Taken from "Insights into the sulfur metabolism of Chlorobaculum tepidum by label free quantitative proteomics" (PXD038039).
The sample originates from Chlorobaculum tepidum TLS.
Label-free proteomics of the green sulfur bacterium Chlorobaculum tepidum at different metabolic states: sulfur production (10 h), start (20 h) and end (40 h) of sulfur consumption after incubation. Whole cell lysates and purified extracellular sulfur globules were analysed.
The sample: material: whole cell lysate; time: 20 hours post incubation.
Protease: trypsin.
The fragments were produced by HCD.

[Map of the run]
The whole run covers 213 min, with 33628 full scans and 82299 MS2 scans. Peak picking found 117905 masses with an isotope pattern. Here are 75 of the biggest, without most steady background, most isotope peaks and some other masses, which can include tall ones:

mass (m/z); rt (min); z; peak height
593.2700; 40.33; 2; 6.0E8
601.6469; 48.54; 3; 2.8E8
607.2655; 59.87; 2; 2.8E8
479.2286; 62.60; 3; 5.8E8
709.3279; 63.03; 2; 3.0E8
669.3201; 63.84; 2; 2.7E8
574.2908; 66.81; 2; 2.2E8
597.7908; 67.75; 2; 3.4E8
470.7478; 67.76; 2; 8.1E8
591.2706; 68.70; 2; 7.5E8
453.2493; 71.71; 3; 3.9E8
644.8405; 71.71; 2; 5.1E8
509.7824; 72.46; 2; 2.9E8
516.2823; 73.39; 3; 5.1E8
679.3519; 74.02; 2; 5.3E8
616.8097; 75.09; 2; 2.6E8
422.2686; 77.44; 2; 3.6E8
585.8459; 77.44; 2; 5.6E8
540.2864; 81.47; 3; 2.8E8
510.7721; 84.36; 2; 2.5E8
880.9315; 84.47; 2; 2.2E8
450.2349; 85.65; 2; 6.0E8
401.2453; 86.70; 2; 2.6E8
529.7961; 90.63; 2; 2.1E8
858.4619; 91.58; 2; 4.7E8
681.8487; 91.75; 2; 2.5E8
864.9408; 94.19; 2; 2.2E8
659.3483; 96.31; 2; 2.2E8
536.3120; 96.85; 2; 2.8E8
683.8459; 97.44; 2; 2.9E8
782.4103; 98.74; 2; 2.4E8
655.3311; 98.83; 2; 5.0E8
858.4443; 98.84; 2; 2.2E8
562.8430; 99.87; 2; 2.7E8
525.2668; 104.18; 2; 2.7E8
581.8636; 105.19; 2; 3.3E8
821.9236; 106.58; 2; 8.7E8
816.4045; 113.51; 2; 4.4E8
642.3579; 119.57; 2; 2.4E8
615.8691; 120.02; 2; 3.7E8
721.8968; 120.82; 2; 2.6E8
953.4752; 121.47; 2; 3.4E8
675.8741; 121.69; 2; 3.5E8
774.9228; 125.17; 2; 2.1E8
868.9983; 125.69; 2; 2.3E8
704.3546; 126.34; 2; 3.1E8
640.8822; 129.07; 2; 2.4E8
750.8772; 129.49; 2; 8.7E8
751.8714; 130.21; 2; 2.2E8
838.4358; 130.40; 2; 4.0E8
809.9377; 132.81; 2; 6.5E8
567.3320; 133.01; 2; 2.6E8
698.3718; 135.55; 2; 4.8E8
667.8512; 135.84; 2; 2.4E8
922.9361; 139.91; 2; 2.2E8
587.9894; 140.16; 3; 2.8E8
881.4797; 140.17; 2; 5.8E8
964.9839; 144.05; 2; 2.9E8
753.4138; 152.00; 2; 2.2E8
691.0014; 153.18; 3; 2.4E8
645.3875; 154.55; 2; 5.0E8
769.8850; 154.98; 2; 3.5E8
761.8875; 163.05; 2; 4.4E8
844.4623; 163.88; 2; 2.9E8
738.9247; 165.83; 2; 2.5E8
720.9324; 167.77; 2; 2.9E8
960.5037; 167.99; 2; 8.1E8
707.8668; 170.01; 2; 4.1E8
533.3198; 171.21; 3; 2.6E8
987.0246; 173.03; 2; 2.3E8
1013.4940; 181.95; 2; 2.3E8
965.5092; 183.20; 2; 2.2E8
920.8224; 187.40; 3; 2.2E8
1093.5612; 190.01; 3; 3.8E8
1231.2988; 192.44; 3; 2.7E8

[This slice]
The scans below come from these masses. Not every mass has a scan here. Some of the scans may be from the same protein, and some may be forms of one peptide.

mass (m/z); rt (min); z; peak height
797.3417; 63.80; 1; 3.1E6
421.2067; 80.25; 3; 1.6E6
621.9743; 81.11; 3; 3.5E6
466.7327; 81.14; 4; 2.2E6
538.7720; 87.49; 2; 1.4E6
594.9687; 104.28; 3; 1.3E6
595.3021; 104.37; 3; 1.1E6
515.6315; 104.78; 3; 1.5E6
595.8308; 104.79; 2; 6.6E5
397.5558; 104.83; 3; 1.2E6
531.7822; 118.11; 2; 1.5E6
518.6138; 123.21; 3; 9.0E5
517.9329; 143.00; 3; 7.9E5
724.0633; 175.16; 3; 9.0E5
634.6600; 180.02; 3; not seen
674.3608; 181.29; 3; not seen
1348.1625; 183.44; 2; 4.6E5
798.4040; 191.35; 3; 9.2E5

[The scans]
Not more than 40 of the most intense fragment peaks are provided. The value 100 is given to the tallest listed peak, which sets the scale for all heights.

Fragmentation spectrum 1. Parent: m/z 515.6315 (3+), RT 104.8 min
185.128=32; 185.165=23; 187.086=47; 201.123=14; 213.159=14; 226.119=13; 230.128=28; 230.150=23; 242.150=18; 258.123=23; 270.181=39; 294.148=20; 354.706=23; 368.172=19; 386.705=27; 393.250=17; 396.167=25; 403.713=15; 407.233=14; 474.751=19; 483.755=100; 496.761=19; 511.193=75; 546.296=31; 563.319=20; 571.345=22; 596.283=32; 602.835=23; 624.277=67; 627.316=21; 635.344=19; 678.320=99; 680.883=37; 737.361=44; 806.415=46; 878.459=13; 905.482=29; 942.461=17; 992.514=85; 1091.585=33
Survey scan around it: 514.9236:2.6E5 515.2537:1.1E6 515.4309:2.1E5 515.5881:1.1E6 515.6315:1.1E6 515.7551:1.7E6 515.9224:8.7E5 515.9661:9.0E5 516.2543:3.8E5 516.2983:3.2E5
Sequence: AIGVIVSVKPYQDR
Confidence: high
Other contenders: none close
Protein: DNA polymerase III subunit alpha (dnaE, Q8KE50)
Marked peaks:
m/z 185.128: b2
m/z 242.150: b3
m/z 270.181: int(IGV)
m/z 403.713: y6 2+
m/z 496.761: y8 2+
m/z 546.296: y9 2+
m/z 602.835: y10 2+
m/z 678.320: y5
m/z 680.883: y12 2+
m/z 806.415: y6
m/z 905.482: y7
m/z 992.514: y8
m/z 1091.585: y9

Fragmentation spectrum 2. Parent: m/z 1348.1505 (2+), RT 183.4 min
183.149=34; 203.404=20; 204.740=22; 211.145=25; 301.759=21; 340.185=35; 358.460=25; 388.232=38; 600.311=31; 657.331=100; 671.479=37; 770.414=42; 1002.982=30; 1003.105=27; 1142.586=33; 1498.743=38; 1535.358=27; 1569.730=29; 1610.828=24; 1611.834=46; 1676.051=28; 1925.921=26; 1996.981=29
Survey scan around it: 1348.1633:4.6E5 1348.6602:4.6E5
Sequence: NTPIEADDEVLDQ(deam)LEEILGPDNVR
Confidence: low
Other contenders: none close
Protein: DNA polymerase III subunit alpha (dnaE, Q8KE50), if the peptide is right
Marked peaks:
m/z 183.149: int(PI-CO)
m/z 211.145: int(PI)
m/z 340.185: int(PIE)
m/z 388.232: y3
m/z 600.311: y5
m/z 657.331: y6
m/z 770.414: y7
m/z 1498.743: y13
m/z 1611.834: y14
m/z 1925.921: b17

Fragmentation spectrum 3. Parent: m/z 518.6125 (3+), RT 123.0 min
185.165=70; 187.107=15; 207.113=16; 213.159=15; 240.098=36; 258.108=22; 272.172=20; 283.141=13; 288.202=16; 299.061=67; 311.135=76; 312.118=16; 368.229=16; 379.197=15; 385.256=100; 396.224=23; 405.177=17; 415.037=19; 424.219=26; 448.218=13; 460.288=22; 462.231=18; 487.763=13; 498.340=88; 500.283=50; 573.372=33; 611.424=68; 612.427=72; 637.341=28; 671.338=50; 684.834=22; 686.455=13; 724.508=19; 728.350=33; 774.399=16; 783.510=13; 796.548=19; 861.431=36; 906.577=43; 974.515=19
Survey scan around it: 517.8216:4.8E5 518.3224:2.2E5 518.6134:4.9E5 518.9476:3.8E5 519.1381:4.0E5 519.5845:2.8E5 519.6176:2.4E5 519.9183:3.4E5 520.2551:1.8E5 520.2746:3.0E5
Sequence: LVGFYLSHHPLDR
Confidence: high
Other contenders: none close
Protein: DNA polymerase III subunit alpha (dnaE, Q8KE50)
Marked peaks:
m/z 185.165: a2
m/z 213.159: b2
m/z 487.763: y8 2+
m/z 500.283: y4
m/z 637.341: y5
m/z 671.338: y11 2+
m/z 774.399: y6
m/z 861.431: y7
m/z 974.515: y8

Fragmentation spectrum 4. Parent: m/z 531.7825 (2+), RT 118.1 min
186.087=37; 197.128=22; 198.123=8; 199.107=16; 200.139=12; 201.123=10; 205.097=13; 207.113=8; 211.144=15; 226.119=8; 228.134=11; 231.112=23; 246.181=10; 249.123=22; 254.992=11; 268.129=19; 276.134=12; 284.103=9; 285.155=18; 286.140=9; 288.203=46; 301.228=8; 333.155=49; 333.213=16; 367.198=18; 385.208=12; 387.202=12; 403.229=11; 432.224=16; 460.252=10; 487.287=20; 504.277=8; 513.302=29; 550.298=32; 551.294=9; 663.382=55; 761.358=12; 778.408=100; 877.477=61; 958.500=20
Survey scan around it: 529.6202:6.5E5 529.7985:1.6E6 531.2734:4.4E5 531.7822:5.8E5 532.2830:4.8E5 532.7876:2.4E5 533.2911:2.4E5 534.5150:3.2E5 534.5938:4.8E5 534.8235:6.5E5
Sequence: NAVDLFIDR
Confidence: high
Other contenders: none close
Protein: DNA polymerase III subunit alpha (dnaE, Q8KE50)
Marked peaks:
m/z 186.087: b2
m/z 268.129: b3-NH3
m/z 285.155: b3
m/z 286.140: int(AVD)
m/z 403.229: y3
m/z 550.298: y4
m/z 663.382: y5
m/z 778.408: y6
m/z 877.477: y7

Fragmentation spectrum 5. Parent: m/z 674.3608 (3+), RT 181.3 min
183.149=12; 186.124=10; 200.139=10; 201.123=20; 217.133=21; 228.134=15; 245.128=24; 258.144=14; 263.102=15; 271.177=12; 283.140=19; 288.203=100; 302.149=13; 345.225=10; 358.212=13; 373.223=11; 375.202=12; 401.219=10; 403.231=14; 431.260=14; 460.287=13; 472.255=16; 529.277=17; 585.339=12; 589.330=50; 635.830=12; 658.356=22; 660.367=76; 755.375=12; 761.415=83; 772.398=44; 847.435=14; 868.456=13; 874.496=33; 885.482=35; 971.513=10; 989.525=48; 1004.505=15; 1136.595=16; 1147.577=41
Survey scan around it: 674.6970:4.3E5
Sequence: DGKPFLNLFDLTASVDLR
Confidence: high
Other contenders: none close
Protein: DNA polymerase III subunit alpha (dnaE, Q8KE50)
Marked peaks:
m/z 186.124: int(GK)
m/z 200.139: int(LN-CO)
m/z 217.133: int(PF-CO)
m/z 228.134: int(LN)
m/z 245.128: int(PF)
m/z 258.144: int(ASV)
m/z 263.102: int(FD)
m/z 271.177: y2-NH3
m/z 283.140: b3-H2O
m/z 288.203: y2
m/z 358.212: int(PFL)
m/z 373.223: int(KPF)
m/z 375.202: int(FLN)
m/z 403.231: y3
m/z 472.255: int(PFLN)
m/z 585.339: int(PFLNL)
m/z 589.330: y5
m/z 658.356: b6
m/z 660.367: y6
m/z 755.375: b7-NH3
m/z 761.415: y7
m/z 772.398: b7
m/z 868.456: b8-NH3
m/z 874.496: y8
m/z 885.482: b8
m/z 971.513: y9-H2O
m/z 989.525: y9
m/z 1136.595: y10
m/z 1147.577: b10

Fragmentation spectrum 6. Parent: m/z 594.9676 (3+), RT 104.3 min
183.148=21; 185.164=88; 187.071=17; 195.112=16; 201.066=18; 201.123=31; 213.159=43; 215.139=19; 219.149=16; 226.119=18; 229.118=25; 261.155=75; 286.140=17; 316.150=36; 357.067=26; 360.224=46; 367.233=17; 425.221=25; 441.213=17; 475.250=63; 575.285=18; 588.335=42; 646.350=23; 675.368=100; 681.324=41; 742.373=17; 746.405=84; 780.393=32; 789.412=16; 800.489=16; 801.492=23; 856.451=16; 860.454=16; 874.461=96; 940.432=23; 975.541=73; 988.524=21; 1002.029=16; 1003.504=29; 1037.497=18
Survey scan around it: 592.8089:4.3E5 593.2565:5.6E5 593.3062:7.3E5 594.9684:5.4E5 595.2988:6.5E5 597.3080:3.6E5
Sequence: FKEEFVEGAASIDVNK
Confidence: high
Other contenders: none close
Protein: DNA polymerase III subunit alpha (dnaE, Q8KE50)
Marked peaks:
m/z 187.071: int(EG)
m/z 201.123: int(SI)
m/z 229.118: int(VE)
m/z 261.155: y2
m/z 286.140: int(VEG)
m/z 316.150: int(SID)
m/z 360.224: y3
m/z 475.250: y4
m/z 588.335: y5
m/z 675.368: y6
m/z 681.324: b5
m/z 746.405: y7
m/z 780.393: b6
m/z 856.451: y9-H2O
m/z 874.461: y9
m/z 1003.504: y10
m/z 1037.497: b9

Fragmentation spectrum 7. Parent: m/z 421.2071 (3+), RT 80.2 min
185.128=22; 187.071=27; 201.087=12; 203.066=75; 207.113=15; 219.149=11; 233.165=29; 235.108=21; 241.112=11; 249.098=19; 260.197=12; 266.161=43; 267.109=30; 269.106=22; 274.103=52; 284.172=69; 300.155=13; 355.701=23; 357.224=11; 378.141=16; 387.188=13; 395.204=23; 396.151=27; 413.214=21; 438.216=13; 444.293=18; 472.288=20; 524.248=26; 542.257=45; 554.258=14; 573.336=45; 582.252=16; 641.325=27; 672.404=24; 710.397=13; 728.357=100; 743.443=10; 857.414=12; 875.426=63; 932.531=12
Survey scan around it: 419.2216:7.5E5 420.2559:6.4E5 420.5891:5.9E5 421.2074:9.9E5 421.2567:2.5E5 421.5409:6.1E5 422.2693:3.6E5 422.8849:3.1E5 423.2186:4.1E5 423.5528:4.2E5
Sequence: SDALFSVEEHK
Confidence: high
Other contenders: none close
Protein: DNA polymerase III subunit alpha (dnaE, Q8KE50)
Marked peaks:
m/z 185.128: int(AL)
m/z 187.071: int(DA)
m/z 203.066: b2
m/z 207.113: y3 2+
m/z 235.108: int(FS)
m/z 249.098: int(EH-H2O)
m/z 266.161: y2-H2O
m/z 267.109: int(EH)
m/z 274.103: b3
m/z 284.172: y2
m/z 300.155: int(DAL)
m/z 378.141: int(EEH-H2O)
m/z 387.188: b4
m/z 395.204: y3-H2O
m/z 396.151: int(EEH)
m/z 413.214: y3
m/z 438.216: y7 2+
m/z 524.248: y4-H2O
m/z 542.257: y4
m/z 641.325: y5
m/z 728.357: y6
m/z 857.414: y7-H2O
m/z 875.426: y7

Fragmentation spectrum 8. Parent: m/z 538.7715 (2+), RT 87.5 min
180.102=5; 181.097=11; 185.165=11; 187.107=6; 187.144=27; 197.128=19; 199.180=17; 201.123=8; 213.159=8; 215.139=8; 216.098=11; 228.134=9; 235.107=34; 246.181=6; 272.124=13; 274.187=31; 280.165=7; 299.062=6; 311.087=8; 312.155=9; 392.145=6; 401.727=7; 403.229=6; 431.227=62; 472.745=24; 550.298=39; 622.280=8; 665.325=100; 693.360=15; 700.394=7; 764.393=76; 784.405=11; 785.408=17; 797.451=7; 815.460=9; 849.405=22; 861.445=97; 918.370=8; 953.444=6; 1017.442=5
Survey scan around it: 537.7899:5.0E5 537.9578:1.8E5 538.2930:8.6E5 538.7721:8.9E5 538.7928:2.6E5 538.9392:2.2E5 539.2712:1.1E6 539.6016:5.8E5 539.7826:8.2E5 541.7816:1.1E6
Sequence: GGTPVDFEVR
Confidence: high
Other contenders: none close
Protein: DNA polymerase III subunit alpha (dnaE, Q8KE50)
Marked peaks:
m/z 197.128: int(PV)
m/z 216.098: b3
m/z 274.187: y2
m/z 312.155: int(PVD)
m/z 392.145: int(DFE)
m/z 403.229: y3
m/z 431.227: y7 2+
m/z 472.745: y8-H2O 2+
m/z 550.298: y4
m/z 665.325: y5
m/z 764.393: y6
m/z 861.445: y7

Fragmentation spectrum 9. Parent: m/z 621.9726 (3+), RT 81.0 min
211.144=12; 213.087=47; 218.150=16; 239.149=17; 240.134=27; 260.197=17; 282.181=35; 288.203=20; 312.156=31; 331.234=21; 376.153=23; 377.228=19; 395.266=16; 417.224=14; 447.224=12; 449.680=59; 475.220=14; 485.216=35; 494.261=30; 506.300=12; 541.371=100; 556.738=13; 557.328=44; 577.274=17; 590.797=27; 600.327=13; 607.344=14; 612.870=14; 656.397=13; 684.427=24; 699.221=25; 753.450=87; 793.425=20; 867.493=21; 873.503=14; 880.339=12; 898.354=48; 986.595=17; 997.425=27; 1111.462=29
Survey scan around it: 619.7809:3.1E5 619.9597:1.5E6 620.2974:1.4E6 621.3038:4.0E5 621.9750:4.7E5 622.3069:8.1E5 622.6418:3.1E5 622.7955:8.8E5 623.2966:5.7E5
Sequence: AKEDHSDDVNPDPLAIK
Confidence: fairly high
Other contenders: none close
Protein: Probable membrane transporter protein (CT0742, Q8KEE7)
Marked peaks:
m/z 211.144: int(PL)
m/z 213.087: int(PD)
m/z 260.197: y2
m/z 282.181: int(PLA)
m/z 312.156: b3-NH3
m/z 331.234: y3
m/z 377.228: y7 2+
m/z 395.266: int(PLAI)
m/z 449.680: b8 2+
m/z 494.261: int(PDPLA)
m/z 541.371: y5
m/z 607.344: int(PDPLAI)
m/z 656.397: y6
m/z 753.450: y7
m/z 867.493: y8
m/z 880.339: b8-H2O
m/z 898.354: b8
m/z 997.425: b9
m/z 1111.462: b10

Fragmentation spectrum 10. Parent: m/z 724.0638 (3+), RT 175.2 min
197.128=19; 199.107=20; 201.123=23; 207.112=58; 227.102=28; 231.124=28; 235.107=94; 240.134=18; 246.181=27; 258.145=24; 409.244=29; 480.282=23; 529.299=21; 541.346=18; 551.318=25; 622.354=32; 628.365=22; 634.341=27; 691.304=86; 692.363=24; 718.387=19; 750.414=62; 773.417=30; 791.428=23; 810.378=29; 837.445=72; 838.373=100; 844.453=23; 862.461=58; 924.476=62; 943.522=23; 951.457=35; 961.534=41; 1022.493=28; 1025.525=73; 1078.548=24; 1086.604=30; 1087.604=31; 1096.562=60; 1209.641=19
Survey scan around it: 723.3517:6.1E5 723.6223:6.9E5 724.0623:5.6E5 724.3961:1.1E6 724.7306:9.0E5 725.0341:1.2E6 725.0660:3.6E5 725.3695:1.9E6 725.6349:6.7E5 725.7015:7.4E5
Sequence: YAVGTSLVAVIATSSGAAAAYVK
Confidence: high
Other contenders: none close
Protein: Probable membrane transporter protein (CT0742, Q8KEE7)
Marked peaks:
m/z 201.123: int(SL)
m/z 207.112: a2
m/z 235.107: b2
m/z 240.134: int(VGT-H2O)
m/z 246.181: y2
m/z 258.145: int(VGT)
m/z 409.244: y3
m/z 480.282: y4
m/z 551.318: y5
m/z 622.354: y6
m/z 692.363: b7
m/z 718.387: p-NH3 3+
m/z 750.414: y8
m/z 773.417: b8-H2O
m/z 791.428: b8
m/z 837.445: y9
m/z 844.453: b9-H2O
m/z 862.461: b9
m/z 924.476: y10
m/z 943.522: b10-H2O
m/z 961.534: b10
m/z 1025.525: y11
m/z 1078.548: y12-H2O
m/z 1096.562: y12
m/z 1209.641: y13
Apparently also in the isolation window: RFEEEFLAM(ox)LEQKHPEILSSIAEK, charge 4, m/z 723.37; its peaks: y6 634.341, b5 691.304, b6 838.373, b7 951.457, b8 1022.493, y10 1086.604

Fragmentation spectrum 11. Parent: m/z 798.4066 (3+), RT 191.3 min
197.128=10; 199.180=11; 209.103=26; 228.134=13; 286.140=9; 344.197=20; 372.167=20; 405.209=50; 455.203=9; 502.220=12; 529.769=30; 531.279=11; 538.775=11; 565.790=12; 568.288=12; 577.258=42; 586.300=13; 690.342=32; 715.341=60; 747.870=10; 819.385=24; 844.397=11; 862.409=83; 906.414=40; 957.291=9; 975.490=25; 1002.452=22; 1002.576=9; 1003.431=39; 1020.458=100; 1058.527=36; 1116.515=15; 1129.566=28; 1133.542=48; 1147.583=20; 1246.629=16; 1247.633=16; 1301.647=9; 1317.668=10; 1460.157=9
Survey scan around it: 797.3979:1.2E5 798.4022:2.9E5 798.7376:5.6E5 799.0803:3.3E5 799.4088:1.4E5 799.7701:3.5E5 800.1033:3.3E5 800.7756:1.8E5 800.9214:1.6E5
Sequence: AHYTIEFITAILNSEIGDTER
Confidence: high
Other contenders: none close
Protein: DNA polymerase III subunit alpha (dnaE, Q8KE50)
Marked peaks:
m/z 209.103: b2
m/z 228.134: int(LN)
m/z 286.140: int(IGD)
m/z 372.167: b3
m/z 405.209: y3
m/z 455.203: b4-H2O
m/z 529.769: b9-H2O 2+
m/z 538.775: b9 2+
m/z 568.288: b5-H2O
m/z 577.258: y5
m/z 586.300: b5
m/z 690.342: y6
m/z 715.341: b6
m/z 819.385: y7
m/z 844.397: b7-H2O
m/z 862.409: b7
m/z 906.414: y8
m/z 975.490: b8
m/z 1002.452: y9-H2O
m/z 1003.431: y9-NH3
m/z 1020.458: y9
m/z 1058.527: b9-H2O
m/z 1116.515: y10-NH3
m/z 1129.566: b10-H2O
m/z 1133.542: y10
m/z 1147.583: b10
m/z 1246.629: y11
m/z 1247.633: y11 iso1
m/z 1317.668: y12

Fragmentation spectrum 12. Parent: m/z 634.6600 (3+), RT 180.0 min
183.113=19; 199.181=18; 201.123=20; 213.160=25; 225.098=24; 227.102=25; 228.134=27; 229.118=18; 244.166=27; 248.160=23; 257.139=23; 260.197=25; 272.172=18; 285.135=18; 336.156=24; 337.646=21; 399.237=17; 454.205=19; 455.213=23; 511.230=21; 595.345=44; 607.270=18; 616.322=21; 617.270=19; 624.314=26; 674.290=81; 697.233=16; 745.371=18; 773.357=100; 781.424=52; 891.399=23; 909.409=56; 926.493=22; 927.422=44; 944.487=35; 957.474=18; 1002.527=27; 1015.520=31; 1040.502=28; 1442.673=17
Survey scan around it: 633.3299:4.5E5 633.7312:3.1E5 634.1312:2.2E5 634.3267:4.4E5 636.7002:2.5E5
Sequence: SHSAAYGVLAYWTAYLK picked at isotope +1
Confidence: high
Other contenders: none close
Protein: DNA polymerase III subunit alpha (dnaE, Q8KE50)
Marked peaks:
m/z 213.160: int(VL)
m/z 225.098: b2
m/z 260.197: y2
m/z 336.156: int(TAY)
m/z 337.646: b7 2+
m/z 454.205: b5
m/z 595.345: y5
m/z 617.270: b6
m/z 674.290: b7
m/z 773.357: b8
m/z 781.424: y6
m/z 944.487: y7
m/z 957.474: b10
m/z 1015.520: y8

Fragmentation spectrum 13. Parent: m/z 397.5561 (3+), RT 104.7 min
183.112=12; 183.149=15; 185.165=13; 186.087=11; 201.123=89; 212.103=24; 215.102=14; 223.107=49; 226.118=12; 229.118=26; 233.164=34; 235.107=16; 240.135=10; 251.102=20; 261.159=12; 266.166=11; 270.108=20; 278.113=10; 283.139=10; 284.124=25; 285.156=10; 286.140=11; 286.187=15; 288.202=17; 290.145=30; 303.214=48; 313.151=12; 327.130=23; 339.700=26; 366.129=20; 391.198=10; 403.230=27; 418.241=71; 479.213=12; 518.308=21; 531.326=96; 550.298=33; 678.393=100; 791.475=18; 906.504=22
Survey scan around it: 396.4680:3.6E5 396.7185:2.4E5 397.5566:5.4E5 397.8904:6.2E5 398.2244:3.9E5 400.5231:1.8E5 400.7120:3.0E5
Against scan 4, the neutral mass is about 128.10 Da heavier. The peaks in common include that scan's b2 and b3. Moved by the same mass: that scan's y3 to 531.326 (y4 here), y4 to 678.393 (y5 here), y5 to 791.475 (y6 here), y6 to 906.504 (y7 here).
Sequence: NAVDLFIDRK
Confidence: high
Other contenders: none close
Protein: DNA polymerase III subunit alpha (dnaE, Q8KE50)
Marked peaks:
m/z 186.087: b2
m/z 201.123: int(DL-CO)
m/z 215.102: int(VD)
m/z 229.118: int(DL)
m/z 233.164: int(LF-CO)
m/z 261.159: int(LF)
m/z 266.166: y4 2+
m/z 285.156: b3
m/z 286.140: int(AVD)
m/z 286.187: y2-NH3
m/z 303.214: y2
m/z 339.700: y5 2+
m/z 418.241: y3
m/z 531.326: y4
m/z 678.393: y5
m/z 791.475: y6
m/z 906.504: y7

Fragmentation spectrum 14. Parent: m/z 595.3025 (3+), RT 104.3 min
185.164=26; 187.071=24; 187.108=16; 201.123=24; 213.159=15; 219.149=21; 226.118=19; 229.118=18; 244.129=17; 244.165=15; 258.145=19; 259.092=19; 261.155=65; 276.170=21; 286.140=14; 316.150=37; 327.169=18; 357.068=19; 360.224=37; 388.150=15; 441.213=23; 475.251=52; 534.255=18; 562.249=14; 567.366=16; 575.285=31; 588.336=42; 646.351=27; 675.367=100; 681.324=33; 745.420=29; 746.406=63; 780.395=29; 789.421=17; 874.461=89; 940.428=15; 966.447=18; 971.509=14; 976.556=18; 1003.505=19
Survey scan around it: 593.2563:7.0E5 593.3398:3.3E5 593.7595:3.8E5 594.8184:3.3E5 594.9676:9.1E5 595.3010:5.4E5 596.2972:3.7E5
Sequence: FKEEFVEGAASIDVNK picked at isotope +1
Confidence: high
Other contenders: none close
Protein: DNA polymerase III subunit alpha (dnaE, Q8KE50)
Marked peaks:
m/z 187.071: int(EG)
m/z 201.123: int(SI)
m/z 229.118: int(VE)
m/z 244.129: y2-NH3
m/z 258.145: int(KE)
m/z 259.092: int(EE)
m/z 261.155: y2
m/z 276.170: b2
m/z 286.140: int(VEG)
m/z 316.150: int(SID)
m/z 360.224: y3
m/z 475.251: y4
m/z 534.255: b4
m/z 588.336: y5
m/z 675.367: y6
m/z 681.324: b5
m/z 746.406: y7
m/z 780.395: b6
m/z 874.461: y9
m/z 966.447: b8
m/z 1003.505: y10

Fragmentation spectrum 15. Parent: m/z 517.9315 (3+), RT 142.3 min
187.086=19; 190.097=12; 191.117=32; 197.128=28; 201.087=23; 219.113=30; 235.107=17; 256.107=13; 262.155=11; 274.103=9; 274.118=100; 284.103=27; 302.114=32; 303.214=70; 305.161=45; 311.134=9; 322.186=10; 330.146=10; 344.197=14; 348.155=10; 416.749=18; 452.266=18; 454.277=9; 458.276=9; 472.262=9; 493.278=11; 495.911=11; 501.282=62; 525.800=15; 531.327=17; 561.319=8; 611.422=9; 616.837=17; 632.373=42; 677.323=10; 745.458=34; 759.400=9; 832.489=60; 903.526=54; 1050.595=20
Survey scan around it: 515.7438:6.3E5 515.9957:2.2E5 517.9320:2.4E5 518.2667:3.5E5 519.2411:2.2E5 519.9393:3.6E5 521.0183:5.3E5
Sequence: DWEAFASLTLDKR
Confidence: high
Other contenders: none close
Protein: DNA polymerase III subunit alpha (dnaE, Q8KE50)
Marked peaks:
m/z 191.117: int(AF-CO)
m/z 201.087: int(EA)
m/z 219.113: int(AF)
m/z 274.118: a2
m/z 284.103: b2-H2O
m/z 302.114: b2
m/z 303.214: y2
m/z 330.146: int(EAF-H2O)
m/z 348.155: int(EAF)
m/z 416.749: y7 2+
m/z 452.266: y8 2+
m/z 525.800: y9 2+
m/z 531.327: y4
m/z 561.319: y10 2+
m/z 616.837: y11-H2O 2+
m/z 632.373: y5
m/z 745.458: y6
m/z 832.489: y7
m/z 903.526: y8
m/z 1050.595: y9

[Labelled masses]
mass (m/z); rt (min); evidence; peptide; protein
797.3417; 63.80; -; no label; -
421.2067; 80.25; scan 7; SDALFSVEEHK; dnaE
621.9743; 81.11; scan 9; AKEDHSDDVNPDPLAIK; Probable membrane transporter protein (Q8KEE7)
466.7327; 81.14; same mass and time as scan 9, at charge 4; AKEDHSDDVNPDPLAIK; Probable membrane transporter protein (Q8KEE7)
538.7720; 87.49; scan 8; GGTPVDFEVR; dnaE
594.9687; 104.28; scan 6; FKEEFVEGAASIDVNK; dnaE
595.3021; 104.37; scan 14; FKEEFVEGAASIDVNK picked at isotope +1; dnaE
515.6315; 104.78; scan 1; AIGVIVSVKPYQDR; dnaE
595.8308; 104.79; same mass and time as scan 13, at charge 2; NAVDLFIDRK; dnaE
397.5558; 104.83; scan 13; NAVDLFIDRK; dnaE
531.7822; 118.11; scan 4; NAVDLFIDR; dnaE
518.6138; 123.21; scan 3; LVGFYLSHHPLDR; dnaE
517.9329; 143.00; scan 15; DWEAFASLTLDKR; dnaE
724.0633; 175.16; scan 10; YAVGTSLVAVIATSSGAAAAYVK; Probable membrane transporter protein (Q8KEE7)
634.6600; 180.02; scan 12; SHSAAYGVLAYWTAYLK picked at isotope +1; dnaE
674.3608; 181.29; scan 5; DGKPFLNLFDLTASVDLR; dnaE
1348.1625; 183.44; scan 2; NTPIEADDEVLDQ(deam)LEEILGPDNVR (only a guess); dnaE, if the peptide is right
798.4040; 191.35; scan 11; AHYTIEFITAILNSEIGDTER; dnaE

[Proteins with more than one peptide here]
- Scans 1, 3, 4, 5, 6, 7, 8, 11, 12, 13, 14 and 15: 11 peptides of DNA polymerase III subunit alpha (dnaE, Q8KE50). These scans cover residues 677-686, 749-764, 785-822, 845-855, 885-902, 988-1000, 1004-1016, 1026-1039 and 1139-1148 of its 1190 residues. Scan 2 may belong here too.
- Scans 9 and 10: 2 peptides of Probable membrane transporter protein (CT0742, Q8KEE7). These scans cover residues 46-68 and 121-137 of its 278 residues.